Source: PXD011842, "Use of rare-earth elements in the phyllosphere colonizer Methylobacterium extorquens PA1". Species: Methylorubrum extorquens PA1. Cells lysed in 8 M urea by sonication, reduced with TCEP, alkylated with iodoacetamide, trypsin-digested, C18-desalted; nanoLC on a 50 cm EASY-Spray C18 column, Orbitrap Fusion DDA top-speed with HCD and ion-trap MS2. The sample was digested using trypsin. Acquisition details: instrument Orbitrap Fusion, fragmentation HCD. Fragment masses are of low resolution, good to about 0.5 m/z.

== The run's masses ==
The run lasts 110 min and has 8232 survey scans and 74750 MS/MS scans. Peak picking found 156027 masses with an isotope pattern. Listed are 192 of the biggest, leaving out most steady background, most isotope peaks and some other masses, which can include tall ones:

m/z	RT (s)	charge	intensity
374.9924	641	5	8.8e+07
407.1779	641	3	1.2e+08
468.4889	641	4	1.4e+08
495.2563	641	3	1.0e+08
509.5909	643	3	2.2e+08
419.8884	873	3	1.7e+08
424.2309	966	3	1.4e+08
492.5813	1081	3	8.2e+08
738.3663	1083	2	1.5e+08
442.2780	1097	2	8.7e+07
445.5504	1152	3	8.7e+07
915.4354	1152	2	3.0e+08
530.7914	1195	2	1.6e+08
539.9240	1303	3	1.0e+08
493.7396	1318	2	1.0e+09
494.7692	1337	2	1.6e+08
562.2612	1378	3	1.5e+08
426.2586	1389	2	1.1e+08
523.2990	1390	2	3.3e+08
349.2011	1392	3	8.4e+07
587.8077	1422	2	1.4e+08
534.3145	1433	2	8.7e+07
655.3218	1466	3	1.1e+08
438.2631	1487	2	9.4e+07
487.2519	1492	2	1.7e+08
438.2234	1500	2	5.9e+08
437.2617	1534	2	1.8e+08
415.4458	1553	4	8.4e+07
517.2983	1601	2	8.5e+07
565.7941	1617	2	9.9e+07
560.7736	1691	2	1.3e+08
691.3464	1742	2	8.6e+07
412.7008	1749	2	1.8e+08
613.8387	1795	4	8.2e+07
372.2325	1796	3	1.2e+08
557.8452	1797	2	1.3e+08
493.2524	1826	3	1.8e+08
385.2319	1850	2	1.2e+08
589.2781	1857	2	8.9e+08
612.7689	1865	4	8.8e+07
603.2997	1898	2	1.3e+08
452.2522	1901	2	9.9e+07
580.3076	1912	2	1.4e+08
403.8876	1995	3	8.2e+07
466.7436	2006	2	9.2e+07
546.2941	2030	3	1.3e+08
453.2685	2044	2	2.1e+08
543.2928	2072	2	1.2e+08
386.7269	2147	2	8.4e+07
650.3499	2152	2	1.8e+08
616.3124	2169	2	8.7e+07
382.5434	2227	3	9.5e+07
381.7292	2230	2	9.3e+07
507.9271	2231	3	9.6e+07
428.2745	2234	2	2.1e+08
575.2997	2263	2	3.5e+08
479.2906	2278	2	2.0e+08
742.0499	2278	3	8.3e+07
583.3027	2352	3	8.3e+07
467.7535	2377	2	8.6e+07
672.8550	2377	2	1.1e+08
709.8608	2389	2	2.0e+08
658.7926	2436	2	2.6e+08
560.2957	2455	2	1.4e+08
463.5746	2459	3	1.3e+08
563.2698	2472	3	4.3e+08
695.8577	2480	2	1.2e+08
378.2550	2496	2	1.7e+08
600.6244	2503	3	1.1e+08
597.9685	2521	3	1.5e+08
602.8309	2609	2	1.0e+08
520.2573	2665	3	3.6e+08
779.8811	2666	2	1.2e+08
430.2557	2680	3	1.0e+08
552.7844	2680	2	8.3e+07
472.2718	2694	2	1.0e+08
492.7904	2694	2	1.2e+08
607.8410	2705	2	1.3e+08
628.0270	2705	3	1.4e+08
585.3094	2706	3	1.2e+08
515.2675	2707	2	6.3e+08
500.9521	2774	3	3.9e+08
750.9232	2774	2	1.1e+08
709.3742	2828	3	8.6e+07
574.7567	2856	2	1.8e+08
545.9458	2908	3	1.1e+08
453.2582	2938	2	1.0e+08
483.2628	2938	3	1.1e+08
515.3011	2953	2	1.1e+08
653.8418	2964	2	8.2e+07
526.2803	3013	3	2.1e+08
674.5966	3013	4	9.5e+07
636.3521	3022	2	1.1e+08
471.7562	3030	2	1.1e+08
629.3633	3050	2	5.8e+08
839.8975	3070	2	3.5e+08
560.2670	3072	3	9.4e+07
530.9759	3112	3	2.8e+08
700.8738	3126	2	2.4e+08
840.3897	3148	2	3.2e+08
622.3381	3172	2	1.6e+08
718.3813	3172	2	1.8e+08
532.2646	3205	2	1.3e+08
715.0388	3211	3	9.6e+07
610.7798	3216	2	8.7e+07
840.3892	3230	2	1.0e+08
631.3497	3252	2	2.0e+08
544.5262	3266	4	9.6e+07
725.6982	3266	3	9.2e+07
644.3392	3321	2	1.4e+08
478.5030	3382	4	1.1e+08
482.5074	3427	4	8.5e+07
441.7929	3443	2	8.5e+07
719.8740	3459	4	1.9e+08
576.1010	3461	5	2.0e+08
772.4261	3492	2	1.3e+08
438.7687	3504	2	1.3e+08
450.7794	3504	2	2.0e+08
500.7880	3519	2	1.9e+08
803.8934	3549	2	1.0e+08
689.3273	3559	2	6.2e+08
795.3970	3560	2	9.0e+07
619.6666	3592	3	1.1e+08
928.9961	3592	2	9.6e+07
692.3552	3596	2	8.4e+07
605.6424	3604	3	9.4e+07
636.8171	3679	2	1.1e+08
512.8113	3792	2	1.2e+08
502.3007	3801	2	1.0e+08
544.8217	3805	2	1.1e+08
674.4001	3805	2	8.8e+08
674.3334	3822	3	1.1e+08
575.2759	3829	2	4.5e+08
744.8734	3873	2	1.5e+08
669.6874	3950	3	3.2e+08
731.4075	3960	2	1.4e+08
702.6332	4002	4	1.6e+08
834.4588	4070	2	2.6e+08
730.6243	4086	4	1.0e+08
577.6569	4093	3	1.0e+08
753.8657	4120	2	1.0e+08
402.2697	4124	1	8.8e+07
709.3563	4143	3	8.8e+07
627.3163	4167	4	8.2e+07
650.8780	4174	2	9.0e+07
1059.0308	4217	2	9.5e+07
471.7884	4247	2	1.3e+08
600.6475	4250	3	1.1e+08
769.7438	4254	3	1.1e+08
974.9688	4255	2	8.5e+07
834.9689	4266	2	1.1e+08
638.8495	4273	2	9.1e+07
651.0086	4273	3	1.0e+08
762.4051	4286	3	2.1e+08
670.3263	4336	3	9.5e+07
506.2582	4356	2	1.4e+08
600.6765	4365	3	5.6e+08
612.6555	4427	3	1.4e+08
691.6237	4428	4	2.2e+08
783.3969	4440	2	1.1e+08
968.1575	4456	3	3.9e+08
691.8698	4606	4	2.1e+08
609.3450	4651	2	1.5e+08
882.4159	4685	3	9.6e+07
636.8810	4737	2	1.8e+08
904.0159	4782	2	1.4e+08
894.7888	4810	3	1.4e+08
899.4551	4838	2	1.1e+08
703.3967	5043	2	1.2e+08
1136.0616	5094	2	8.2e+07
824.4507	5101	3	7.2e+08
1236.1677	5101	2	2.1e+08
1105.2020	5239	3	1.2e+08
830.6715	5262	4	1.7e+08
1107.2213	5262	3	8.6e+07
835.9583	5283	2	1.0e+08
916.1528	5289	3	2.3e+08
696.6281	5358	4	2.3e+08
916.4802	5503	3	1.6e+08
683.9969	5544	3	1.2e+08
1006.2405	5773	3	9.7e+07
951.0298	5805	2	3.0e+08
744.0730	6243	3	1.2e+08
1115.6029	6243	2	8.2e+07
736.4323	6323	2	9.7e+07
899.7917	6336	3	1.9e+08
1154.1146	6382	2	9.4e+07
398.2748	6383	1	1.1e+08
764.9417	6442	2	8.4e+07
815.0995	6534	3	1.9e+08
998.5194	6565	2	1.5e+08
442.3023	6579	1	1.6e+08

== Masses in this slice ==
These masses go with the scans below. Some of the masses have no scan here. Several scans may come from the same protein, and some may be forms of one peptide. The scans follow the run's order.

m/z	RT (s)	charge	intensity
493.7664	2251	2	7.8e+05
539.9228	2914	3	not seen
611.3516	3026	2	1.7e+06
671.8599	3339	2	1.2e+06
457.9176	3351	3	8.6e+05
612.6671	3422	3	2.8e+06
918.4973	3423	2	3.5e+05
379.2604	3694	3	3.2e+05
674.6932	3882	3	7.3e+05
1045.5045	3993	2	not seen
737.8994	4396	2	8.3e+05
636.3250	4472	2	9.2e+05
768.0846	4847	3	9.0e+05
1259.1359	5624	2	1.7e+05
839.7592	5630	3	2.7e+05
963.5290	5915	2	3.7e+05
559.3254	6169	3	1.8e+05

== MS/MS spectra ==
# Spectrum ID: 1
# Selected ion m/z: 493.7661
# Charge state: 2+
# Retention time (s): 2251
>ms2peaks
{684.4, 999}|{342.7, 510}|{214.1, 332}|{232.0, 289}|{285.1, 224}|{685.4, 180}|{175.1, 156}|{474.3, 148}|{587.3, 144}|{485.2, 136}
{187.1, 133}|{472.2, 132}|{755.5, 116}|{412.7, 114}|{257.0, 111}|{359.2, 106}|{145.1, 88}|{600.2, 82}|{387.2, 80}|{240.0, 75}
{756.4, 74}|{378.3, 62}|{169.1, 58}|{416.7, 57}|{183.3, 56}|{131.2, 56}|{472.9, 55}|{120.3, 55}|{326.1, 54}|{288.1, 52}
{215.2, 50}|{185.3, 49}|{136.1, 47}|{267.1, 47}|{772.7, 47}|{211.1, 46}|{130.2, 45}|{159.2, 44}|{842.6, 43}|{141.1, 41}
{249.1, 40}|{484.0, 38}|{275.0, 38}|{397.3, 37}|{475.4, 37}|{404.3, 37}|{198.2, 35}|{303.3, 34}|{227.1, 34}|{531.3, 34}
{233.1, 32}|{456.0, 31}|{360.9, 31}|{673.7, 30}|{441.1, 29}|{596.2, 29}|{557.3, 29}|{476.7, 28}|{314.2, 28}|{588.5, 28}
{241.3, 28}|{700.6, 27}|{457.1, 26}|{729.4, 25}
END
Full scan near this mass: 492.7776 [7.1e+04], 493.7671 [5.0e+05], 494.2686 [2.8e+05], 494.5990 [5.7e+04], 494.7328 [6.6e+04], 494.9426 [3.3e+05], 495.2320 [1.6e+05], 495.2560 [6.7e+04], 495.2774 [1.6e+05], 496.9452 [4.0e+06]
Peptide: SGSAPLDAIR (secure)
Matched peaks:
145.1,b2
175.1,y1
214.1,b3-H2O
232.0,b3
285.1,b4-H2O
303.3,b4
342.7,y6^2
359.2,y3
378.3,y7^2
412.7,y8-H2O^2
474.3,y4
475.4,y4 isotope
587.3,y5
588.5,y5 isotope
684.4,y6
685.4,y6 isotope
755.5,y7
756.4,y7 isotope
842.6,y8

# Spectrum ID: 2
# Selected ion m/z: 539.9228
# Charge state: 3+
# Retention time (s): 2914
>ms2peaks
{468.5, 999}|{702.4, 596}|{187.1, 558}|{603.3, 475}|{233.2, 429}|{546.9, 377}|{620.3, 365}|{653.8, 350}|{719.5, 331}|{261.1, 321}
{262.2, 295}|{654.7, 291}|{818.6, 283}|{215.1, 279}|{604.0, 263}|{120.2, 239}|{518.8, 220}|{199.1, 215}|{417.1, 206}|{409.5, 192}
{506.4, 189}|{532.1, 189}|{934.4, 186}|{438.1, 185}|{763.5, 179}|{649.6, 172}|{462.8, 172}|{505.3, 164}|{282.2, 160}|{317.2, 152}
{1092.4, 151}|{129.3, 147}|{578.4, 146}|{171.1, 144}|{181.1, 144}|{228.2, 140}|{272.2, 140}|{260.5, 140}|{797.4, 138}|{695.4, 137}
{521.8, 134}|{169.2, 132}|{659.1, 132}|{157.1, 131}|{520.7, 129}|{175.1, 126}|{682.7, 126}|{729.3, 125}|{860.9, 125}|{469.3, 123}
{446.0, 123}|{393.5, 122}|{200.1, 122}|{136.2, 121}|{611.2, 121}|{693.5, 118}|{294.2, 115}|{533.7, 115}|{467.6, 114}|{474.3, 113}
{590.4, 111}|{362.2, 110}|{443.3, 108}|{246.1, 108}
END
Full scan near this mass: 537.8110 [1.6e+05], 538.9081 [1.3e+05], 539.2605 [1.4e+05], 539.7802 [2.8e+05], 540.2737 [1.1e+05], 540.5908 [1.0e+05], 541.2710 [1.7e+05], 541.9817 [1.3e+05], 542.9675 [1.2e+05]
Peptide: DVPTLSAHDASDFSR (secure)
Matched peaks:
120.2,imm. F
175.1,y1
187.1,a2
215.1,b2
294.2,b3-H2O
467.6,y8^2
468.5,b9^2 or y13^3
546.9,y10^2
603.3,y11^2
611.2,y5
653.8,y12^2
702.4,y13^2
797.4,y7
934.4,y8
1092.4,y10

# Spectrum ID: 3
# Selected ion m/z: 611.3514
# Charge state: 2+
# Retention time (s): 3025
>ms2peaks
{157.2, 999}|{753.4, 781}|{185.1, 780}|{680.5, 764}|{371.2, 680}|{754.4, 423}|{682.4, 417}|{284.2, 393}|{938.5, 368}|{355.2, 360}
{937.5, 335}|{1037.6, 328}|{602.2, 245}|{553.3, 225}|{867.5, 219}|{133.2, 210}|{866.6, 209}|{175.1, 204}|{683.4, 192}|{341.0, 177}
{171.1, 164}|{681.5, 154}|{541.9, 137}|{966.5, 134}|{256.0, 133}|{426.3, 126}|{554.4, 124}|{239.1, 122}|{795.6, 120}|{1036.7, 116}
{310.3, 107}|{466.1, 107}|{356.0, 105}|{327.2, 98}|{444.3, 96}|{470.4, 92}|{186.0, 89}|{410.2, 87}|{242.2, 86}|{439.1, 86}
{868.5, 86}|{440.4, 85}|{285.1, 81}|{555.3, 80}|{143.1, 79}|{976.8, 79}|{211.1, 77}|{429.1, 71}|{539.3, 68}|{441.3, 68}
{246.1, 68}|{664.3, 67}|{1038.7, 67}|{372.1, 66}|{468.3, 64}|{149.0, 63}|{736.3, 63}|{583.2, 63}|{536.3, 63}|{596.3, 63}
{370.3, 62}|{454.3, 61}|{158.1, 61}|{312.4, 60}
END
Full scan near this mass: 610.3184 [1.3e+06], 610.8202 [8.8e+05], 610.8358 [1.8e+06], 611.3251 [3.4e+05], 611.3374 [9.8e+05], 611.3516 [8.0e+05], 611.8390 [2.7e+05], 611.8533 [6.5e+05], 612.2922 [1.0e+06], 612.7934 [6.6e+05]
Peptide: LAAGNDPLVPVR (secure)
Matched peaks:
157.2,a2
175.1,y1
185.1,b2
239.1,b3-NH3
256.0,b3
341.0,y6^2
371.2,y3
372.1,y3 isotope
410.2,b5-NH3
470.4,y4
583.2,y5
602.2,precursor-H2O^2
680.5,y6
681.5,y6 isotope
795.6,y7
966.5,y9
1037.6,y10
1038.7,y10 isotope

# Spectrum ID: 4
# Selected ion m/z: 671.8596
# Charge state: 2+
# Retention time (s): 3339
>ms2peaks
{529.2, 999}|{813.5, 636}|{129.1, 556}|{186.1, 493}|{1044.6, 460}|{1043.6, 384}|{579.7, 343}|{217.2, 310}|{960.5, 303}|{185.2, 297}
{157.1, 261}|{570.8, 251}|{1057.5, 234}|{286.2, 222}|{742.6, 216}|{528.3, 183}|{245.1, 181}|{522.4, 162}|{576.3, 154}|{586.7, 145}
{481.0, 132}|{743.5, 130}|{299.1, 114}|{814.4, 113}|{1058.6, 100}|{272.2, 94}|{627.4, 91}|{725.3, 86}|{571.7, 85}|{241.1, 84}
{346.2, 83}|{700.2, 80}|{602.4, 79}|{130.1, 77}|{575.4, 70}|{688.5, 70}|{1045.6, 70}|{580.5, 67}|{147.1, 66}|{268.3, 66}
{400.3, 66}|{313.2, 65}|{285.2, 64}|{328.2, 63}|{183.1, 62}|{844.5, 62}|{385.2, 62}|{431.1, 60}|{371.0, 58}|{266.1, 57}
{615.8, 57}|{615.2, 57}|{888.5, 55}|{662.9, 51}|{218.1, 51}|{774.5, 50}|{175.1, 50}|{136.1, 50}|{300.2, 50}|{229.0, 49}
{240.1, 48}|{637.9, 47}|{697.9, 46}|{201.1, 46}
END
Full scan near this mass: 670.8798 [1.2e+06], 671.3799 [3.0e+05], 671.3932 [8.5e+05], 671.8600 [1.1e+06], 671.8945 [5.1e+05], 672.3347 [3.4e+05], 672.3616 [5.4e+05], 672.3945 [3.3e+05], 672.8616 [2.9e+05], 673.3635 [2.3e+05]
Peptide: ALTPFADVQQPR (secure)
Matched peaks:
157.1,a2 or y1-H2O
175.1,y1
185.2,b2
272.2,y2
286.2,b3
400.3,y3
481.0,y8^2
528.3,y4
529.2,y9^2
570.8,y10-H2O^2
579.7,y10^2
627.4,y5
662.9,precursor-H2O^2
725.3,y6-NH3
813.5,y7
814.4,y7 isotope
960.5,y8
1057.5,y9
1058.6,y9 isotope

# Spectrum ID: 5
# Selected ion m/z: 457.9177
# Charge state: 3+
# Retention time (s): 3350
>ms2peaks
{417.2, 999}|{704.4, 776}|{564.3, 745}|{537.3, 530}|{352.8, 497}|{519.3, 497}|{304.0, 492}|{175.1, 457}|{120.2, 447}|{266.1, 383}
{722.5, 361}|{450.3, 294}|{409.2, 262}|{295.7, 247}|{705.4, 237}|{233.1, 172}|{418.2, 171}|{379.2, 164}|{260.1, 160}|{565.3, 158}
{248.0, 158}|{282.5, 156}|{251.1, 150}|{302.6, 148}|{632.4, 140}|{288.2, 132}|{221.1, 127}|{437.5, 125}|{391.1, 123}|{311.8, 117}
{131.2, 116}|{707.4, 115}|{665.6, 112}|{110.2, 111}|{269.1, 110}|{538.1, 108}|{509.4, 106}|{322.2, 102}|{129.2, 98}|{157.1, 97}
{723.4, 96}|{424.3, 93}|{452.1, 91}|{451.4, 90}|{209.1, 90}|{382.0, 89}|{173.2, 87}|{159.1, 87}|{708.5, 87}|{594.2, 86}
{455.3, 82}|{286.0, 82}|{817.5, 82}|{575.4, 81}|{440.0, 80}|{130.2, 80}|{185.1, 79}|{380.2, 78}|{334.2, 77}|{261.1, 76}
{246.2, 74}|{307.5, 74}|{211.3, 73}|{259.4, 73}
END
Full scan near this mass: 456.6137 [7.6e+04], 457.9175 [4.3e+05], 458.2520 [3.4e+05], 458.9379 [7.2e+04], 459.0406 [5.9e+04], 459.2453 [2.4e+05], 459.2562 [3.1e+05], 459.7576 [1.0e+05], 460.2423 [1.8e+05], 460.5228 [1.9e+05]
Peptide: GAHLASIGTFLER (secure)
Matched peaks:
110.2,imm. H
120.2,imm. F
129.2,b2
157.1,y1-H2O
175.1,y1
209.1,y3^2
260.1,b6-H2O^2
266.1,b3
269.1,b6^2
304.0,y2
379.2,b4
417.2,y3
450.3,b5
451.4,b5 isotope
452.1,precursor-H2O^3
519.3,b6-H2O
537.3,b6
564.3,y4
565.3,y4 isotope
707.4,b8
722.5,y6
723.4,y6 isotope

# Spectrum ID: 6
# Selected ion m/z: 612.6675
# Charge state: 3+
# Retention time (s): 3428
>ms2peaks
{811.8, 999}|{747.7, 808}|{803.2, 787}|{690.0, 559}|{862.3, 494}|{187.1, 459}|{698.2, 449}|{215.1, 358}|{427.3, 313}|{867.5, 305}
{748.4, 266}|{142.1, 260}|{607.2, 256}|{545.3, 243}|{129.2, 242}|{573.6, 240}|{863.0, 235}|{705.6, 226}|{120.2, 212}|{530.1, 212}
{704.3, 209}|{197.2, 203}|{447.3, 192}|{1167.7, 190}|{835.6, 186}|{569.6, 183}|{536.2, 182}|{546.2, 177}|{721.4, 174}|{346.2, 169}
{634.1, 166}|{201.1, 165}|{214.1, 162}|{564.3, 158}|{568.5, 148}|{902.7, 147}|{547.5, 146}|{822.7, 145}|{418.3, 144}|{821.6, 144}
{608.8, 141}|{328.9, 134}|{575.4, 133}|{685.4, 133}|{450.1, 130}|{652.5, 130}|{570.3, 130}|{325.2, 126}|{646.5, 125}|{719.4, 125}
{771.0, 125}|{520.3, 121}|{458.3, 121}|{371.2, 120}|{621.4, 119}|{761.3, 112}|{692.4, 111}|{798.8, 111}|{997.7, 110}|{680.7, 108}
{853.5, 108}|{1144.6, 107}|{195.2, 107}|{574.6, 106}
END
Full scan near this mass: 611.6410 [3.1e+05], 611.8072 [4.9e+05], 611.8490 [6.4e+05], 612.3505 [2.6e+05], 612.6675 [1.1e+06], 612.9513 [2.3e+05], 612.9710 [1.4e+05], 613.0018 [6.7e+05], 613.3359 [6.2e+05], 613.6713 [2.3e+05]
Peptide: LTQVQTSEKEFSGLLR (secure)
Matched peaks:
120.2,imm. F
187.1,a2
197.2,b2-H2O
201.1,y3^2
215.1,b2
325.2,b3-H2O
458.3,y4
545.3,y5
634.1,y11^2
646.5,b11^2
690.0,b12^2
692.4,y6
698.2,y12^2
747.7,y13^2
811.8,y14^2
821.6,y7
862.3,y15^2
1144.6,b10

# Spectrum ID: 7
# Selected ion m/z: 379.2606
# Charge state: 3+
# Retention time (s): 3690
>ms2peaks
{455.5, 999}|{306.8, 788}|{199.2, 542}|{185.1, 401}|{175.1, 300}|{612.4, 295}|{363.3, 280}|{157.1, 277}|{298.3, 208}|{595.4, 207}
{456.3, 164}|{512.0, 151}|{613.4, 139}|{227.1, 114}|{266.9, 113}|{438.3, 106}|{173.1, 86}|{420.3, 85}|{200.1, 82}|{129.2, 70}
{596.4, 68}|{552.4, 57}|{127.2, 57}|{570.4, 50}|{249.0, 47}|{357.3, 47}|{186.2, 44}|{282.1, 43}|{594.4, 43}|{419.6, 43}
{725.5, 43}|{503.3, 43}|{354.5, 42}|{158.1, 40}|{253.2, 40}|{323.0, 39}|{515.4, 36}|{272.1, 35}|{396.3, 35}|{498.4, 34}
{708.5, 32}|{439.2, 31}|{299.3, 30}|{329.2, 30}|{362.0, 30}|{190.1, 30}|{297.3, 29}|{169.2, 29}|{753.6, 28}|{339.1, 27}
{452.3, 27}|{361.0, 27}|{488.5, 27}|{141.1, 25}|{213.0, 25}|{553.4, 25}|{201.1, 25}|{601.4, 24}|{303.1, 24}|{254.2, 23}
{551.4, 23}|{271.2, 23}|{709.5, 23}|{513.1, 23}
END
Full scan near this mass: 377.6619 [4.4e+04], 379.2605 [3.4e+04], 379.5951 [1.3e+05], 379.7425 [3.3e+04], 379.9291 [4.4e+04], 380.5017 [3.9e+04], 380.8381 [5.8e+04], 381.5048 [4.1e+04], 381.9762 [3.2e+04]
Peptide: LIALLPALRR (secure)
Matched peaks:
157.1,y1-H2O
175.1,y1
199.2,a2
227.1,b2
298.3,b3
306.8,y5^2
363.3,y6^2
420.3,y7^2
455.5,y8^2
512.0,y9^2
515.4,y4
595.4,y5-NH3
596.4,y5-NH3 isotope
612.4,y5
613.4,y5 isotope
725.5,y6

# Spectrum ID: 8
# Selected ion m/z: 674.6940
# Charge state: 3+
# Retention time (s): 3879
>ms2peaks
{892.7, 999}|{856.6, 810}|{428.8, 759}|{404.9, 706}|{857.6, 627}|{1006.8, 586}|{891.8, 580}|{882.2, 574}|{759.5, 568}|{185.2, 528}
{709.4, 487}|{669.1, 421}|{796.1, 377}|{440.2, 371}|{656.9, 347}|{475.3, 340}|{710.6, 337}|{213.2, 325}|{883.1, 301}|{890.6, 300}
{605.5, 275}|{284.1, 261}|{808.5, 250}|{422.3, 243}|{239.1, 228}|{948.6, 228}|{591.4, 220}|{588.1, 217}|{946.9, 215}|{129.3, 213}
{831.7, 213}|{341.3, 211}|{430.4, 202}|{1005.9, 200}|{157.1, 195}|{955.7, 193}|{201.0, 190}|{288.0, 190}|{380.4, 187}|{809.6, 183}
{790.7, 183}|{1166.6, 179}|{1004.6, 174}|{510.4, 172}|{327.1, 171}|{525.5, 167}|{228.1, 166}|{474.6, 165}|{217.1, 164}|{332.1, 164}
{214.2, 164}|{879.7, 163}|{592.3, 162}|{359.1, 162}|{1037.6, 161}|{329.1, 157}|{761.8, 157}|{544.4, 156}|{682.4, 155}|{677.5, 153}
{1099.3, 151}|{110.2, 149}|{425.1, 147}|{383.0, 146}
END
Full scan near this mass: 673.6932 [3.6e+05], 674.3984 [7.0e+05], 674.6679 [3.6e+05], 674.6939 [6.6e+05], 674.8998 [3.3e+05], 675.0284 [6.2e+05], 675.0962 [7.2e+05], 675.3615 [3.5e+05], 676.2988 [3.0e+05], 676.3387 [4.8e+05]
Peptide: DGRPVALVASAEPPAPFEAK (secure)
Matched peaks:
329.1,b3
380.4,y7^2
404.9,b8^2
428.8,y8^2
440.2,b9^2
510.4,b11-H2O^2
525.5,b5
591.4,y5
669.1,precursor-H2O^3
709.4,b7
759.5,y7
808.5,b8
856.6,y8
879.7,b9
948.6,b10-H2O
1037.6,b11
1166.6,b12

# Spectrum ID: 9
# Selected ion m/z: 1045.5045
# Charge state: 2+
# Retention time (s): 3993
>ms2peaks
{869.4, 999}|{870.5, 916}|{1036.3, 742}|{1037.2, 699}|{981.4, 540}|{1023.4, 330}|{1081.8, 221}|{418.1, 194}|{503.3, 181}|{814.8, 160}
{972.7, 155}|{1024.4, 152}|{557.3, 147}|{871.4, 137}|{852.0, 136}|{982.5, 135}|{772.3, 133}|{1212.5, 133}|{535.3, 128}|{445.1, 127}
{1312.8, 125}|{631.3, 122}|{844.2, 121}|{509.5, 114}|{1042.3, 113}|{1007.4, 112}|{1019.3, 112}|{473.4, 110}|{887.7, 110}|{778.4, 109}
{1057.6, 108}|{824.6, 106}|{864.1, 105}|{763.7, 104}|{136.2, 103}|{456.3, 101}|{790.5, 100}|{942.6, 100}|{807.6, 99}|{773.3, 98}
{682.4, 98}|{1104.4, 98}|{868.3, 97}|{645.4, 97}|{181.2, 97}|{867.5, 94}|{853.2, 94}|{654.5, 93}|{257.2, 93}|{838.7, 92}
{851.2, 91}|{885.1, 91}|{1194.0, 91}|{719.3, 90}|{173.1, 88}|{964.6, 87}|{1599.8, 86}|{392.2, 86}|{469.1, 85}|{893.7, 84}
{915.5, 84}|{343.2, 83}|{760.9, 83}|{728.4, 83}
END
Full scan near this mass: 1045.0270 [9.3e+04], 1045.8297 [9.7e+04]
Peptide: FGTGQTWVETIPPAGEGGER selected as M+1 (probable)
Matched peaks:
418.1,y4
772.3,y8
778.4,b7
864.1,y16^2
869.4,y9
982.5,y10
1036.3,precursor-H2O^2
1212.5,y12

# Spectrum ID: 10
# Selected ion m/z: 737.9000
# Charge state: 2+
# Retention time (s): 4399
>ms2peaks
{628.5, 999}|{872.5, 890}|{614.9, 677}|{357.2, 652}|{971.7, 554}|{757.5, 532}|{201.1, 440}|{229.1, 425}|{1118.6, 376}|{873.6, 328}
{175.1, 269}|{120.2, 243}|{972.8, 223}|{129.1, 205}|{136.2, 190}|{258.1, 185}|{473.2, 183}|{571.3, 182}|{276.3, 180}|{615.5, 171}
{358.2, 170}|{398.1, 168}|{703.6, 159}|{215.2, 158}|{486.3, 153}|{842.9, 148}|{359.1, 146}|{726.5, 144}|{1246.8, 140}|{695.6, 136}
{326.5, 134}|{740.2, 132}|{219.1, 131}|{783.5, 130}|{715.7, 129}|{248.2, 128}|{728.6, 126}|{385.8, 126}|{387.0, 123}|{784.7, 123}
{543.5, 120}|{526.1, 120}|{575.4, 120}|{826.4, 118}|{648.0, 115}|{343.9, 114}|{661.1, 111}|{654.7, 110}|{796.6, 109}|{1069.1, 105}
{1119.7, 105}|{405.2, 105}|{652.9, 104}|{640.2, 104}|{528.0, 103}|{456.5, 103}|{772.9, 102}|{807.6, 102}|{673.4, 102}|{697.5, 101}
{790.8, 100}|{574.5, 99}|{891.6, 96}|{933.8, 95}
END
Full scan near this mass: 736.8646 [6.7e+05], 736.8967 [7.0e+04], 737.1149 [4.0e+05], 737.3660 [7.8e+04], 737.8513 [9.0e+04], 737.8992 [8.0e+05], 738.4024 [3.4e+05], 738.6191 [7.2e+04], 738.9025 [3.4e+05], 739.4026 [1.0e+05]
Peptide: VEQFVDEGGLLLR (secure)
Matched peaks:
120.2,imm. F
175.1,y1
201.1,a2
229.1,b2
357.2,b3
358.2,b3 isotope
486.3,b4-H2O
571.3,y5
575.4,a5
614.9,y11-H2O^2
628.5,y6
757.5,y7
872.5,y8
873.6,y8 isotope
971.7,y9
972.8,y9 isotope
1118.6,y10
1119.7,y10 isotope
1246.8,y11

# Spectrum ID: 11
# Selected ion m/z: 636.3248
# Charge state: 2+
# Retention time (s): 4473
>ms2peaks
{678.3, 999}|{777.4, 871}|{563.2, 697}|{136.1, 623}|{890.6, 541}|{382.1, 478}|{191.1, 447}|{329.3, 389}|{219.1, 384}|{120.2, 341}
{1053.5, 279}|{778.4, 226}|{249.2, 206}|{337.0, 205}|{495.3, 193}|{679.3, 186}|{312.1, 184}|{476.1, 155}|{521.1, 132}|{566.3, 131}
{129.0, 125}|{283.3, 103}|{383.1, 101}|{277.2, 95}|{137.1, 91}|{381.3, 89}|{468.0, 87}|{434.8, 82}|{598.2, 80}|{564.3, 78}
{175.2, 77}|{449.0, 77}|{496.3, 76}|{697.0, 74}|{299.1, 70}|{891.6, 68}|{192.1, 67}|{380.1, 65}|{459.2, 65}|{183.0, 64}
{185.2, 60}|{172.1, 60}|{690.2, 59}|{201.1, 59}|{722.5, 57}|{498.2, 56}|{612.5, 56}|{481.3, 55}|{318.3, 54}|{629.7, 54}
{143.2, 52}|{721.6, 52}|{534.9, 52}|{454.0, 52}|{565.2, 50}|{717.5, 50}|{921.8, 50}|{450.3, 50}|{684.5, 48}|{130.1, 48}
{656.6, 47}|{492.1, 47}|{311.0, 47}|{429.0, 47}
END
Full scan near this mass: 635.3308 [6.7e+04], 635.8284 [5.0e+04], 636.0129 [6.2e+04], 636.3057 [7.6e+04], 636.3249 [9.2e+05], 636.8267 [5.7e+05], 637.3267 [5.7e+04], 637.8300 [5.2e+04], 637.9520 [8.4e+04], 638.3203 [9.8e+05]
Peptide: AFYLVDSFPGR (secure)
Matched peaks:
120.2,imm. F
136.1,imm. Y
175.2,y1
191.1,a2
201.1,b2-H2O
219.1,b2
312.1,y3-NH3
329.3,y3
382.1,b3
383.1,b3 isotope
459.2,y4-NH3
476.1,y4
495.3,b4
496.3,b4 isotope
563.2,y5
564.3,y5 isotope
566.3,a5
678.3,y6
679.3,y6 isotope
777.4,y7
890.6,y8
891.6,y8 isotope
1053.5,y9

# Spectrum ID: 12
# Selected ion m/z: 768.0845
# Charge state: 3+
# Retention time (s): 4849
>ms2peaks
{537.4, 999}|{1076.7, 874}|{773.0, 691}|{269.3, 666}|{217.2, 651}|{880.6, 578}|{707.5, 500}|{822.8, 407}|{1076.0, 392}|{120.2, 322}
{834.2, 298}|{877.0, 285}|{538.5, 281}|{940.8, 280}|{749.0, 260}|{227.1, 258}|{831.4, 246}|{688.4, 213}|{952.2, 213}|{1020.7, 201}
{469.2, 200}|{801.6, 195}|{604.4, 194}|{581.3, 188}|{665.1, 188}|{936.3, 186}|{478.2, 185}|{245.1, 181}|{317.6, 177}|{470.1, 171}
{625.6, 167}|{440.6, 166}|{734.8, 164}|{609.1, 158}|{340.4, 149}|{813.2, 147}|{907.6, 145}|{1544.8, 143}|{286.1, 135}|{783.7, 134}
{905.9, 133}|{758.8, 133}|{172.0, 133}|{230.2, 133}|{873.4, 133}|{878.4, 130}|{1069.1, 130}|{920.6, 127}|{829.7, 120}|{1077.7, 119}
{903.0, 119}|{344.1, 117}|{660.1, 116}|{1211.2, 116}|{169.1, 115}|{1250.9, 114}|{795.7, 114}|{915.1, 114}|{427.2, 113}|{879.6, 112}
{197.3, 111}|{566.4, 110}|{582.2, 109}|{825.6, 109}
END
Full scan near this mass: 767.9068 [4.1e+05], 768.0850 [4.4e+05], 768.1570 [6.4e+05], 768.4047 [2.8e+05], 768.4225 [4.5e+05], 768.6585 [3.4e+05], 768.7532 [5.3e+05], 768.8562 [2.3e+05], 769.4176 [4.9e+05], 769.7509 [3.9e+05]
Peptide: MLATLEVPELEPVPADHVLTK (probable)
Matched peaks:
217.2,a2
227.1,b2-H2O
230.2,y2-H2O
245.1,b2
440.6,y12^3 or y8^2
660.1,y12^2
773.0,y14^2
822.8,y15^2
880.6,y8
1020.7,y19-H2O^2
1076.7,y10
1077.7,y10 isotope
1544.8,y14

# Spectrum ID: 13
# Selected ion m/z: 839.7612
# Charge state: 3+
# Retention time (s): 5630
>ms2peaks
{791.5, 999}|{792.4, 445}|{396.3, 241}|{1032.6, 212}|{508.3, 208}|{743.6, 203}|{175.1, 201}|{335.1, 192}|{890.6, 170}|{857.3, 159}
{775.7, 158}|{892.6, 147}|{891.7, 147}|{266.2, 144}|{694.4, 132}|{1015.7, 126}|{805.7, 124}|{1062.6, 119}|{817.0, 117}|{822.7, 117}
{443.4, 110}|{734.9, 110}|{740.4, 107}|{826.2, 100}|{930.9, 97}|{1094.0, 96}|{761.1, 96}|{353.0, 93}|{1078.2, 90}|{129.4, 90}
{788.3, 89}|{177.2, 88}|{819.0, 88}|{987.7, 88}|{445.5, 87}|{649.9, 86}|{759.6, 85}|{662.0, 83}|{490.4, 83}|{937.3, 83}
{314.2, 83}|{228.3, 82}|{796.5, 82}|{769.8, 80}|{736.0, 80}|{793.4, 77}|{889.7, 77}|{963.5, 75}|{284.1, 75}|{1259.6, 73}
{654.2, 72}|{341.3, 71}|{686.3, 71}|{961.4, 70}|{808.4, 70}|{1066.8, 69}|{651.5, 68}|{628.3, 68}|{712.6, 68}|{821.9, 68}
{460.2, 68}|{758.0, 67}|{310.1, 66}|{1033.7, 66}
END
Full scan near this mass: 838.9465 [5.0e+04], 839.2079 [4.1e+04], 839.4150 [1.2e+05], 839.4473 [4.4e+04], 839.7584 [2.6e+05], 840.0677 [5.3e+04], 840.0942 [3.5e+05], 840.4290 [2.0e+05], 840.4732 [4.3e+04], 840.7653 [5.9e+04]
Peptide: LTLDGFGALGSPPASATAVPADFADR (probable)
Matched peaks:
175.1,y1
396.3,y7^2
443.4,b4
490.4,y4-H2O
508.3,y4
694.4,y6
743.6,y15^2
791.5,y7
792.4,y7 isotope
805.7,b18-H2O^2
890.6,y8
961.4,y9
1032.6,b11
1033.7,b11 isotope
1062.6,y10

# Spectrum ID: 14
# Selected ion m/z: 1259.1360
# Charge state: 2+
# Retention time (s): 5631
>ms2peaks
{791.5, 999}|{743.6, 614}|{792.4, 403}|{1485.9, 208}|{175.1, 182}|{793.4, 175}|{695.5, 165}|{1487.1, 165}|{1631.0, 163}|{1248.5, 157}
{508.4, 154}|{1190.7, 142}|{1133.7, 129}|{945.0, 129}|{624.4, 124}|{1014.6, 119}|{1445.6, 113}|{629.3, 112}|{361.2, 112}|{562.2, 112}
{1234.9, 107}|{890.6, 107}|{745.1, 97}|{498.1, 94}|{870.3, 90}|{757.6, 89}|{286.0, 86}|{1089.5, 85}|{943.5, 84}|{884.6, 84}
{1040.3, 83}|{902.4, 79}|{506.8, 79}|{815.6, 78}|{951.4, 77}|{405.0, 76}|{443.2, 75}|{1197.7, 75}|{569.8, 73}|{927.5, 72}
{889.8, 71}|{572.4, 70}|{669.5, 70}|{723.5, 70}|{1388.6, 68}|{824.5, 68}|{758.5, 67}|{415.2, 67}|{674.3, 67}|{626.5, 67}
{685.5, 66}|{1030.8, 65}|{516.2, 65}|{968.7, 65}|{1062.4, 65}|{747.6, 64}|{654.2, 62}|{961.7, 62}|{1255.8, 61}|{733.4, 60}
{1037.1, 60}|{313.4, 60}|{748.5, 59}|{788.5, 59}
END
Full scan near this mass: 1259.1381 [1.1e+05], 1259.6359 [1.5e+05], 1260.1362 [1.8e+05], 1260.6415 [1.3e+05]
Same neutral mass as scan 13, in a different charge state and at about the same time. Shared peaks include scan 13's b4, y1, y4, y7, y8, y9 and y15^2.
Peptide: LTLDGFGALGSPPASATAVPADFADR (probable)
Matched peaks:
175.1,y1
361.2,y3
443.2,b4
508.4,y4
743.6,y15^2
747.6,a8
757.6,b8-H2O
791.5,y7
792.4,y7 isotope
815.6,y17^2
890.6,y8
943.5,y9-H2O
961.7,y9
1014.6,b11-H2O
1133.7,y11
1485.9,y15

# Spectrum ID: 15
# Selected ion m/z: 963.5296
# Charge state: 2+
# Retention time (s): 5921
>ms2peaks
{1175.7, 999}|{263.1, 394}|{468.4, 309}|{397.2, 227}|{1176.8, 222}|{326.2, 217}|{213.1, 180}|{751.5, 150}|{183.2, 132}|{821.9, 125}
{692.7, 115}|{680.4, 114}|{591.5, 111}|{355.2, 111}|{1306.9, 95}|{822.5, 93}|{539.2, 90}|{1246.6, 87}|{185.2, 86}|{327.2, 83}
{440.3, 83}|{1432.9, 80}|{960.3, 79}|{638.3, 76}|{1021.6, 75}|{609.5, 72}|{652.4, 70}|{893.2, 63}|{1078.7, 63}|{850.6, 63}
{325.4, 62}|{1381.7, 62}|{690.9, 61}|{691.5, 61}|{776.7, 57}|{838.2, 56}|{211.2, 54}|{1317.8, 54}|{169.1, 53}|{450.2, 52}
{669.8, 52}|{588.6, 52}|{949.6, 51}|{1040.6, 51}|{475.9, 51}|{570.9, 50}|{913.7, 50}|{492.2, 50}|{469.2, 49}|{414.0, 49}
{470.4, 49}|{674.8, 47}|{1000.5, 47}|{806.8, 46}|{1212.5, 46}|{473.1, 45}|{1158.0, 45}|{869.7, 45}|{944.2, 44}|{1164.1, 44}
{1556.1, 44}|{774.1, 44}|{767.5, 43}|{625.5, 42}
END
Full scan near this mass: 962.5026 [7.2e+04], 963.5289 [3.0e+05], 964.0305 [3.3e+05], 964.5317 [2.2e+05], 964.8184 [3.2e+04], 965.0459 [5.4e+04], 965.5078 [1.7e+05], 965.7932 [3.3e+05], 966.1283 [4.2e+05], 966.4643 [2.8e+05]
Peptide: VLAPLDAAPGGTSRFPLPF (secure)
Matched peaks:
185.2,a2
213.1,b2
263.1,y2
588.6,y11^2
591.5,b6-H2O
609.5,b6
652.4,a7
680.4,b7
751.5,b8
821.9,y16^2
1021.6,y9
1078.7,y10
1175.7,y11
1176.8,y11 isotope
1246.6,y12
1306.9,b14
1317.8,y13
1432.9,y14

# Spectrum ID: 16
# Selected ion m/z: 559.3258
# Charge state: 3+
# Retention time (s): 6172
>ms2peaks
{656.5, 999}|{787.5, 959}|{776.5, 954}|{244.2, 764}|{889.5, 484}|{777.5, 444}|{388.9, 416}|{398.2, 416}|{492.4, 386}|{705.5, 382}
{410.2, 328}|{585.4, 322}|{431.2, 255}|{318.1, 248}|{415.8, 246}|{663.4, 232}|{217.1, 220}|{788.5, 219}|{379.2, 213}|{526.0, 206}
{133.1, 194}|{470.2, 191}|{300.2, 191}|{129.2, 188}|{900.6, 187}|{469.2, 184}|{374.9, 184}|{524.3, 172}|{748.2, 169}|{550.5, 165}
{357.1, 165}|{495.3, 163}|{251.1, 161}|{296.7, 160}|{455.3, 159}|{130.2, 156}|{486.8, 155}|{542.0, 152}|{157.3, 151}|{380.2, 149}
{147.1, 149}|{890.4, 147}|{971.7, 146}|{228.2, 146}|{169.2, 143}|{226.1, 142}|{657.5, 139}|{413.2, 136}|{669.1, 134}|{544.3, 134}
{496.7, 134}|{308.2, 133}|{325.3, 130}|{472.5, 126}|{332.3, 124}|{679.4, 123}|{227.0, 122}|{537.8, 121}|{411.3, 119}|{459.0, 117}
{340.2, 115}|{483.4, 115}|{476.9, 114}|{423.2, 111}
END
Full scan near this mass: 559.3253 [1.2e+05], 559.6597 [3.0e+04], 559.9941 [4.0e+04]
Peptide: IHFPPLALMADLLPK (secure)
Matched peaks:
129.2,y1-H2O
147.1,y1
244.2,y2
251.1,b2
296.7,b5^2
357.1,y3
388.9,b7^2
398.2,b3
470.2,y4
495.3,b4
585.4,y5
656.5,y6
657.5,y6 isotope
705.5,b6
776.5,b7
777.5,b7 isotope
787.5,y7
788.5,y7 isotope
889.5,b8
890.4,b8 isotope
900.6,y8
971.7,y9

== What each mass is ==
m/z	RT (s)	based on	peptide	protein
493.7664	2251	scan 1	SGSAPLDAIR	Putative diacylglycerol kinase (A0A2N9AUN2)
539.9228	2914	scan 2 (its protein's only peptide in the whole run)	DVPTLSAHDASDFSR	Putative rieske 2Fe-2S family protein (A0A2N9AY51) (rests on one peptide)
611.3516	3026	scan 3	LAAGNDPLVPVR	LytTR family transcriptional regulator (B7KU92)
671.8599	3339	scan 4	ALTPFADVQQPR	LytTR family transcriptional regulator (B7KU92)
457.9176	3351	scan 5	GAHLASIGTFLER	LytTR family transcriptional regulator (B7KU92)
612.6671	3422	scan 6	LTQVQTSEKEFSGLLR	Uncharacterized protein (A0A1S1P4Z4)
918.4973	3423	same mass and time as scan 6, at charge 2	LTQVQTSEKEFSGLLR	Uncharacterized protein (A0A1S1P4Z4)
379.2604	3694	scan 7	LIALLPALRR	Putative diacylglycerol kinase (A0A2N9AUN2)
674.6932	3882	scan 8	DGRPVALVASAEPPAPFEAK	LytTR family transcriptional regulator (B7KU92)
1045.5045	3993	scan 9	FGTGQTWVETIPPAGEGGER selected as M+1	LytTR family transcriptional regulator (B7KU92)
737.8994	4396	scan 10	VEQFVDEGGLLLR	LytTR family transcriptional regulator (B7KU92)
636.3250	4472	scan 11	AFYLVDSFPGR	LytTR family transcriptional regulator (B7KU92)
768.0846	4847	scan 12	MLATLEVPELEPVPADHVLTK	LytTR family transcriptional regulator (B7KU92)
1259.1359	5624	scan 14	LTLDGFGALGSPPASATAVPADFADR	LytTR family transcriptional regulator (B7KU92)
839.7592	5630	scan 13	LTLDGFGALGSPPASATAVPADFADR	LytTR family transcriptional regulator (B7KU92)
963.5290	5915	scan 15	VLAPLDAAPGGTSRFPLPF	Putative diacylglycerol kinase (A0A2N9AUN2)
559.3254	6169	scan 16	IHFPPLALMADLLPK	LytTR family transcriptional regulator (B7KU92)

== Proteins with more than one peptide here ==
- Scans 1, 7 and 15: 3 peptides of Putative diacylglycerol kinase (TK0001_4434, A0A2N9AUN2, Methylorubrum extorquens). These scans cover residues 22-31, 232-241 and 291-309 of its 309 residues.
- Scans 3, 4, 5, 8, 9, 10, 11, 12, 13, 14 and 16: 10 peptides of LytTR family transcriptional regulator (Mchl_1734, B7KU92, Methylorubrum extorquens). These scans cover residues 37-51, 127-146, 168-180, 345-356, 392-404, 410-421, 552-577 and 816-867 of its 945 residues.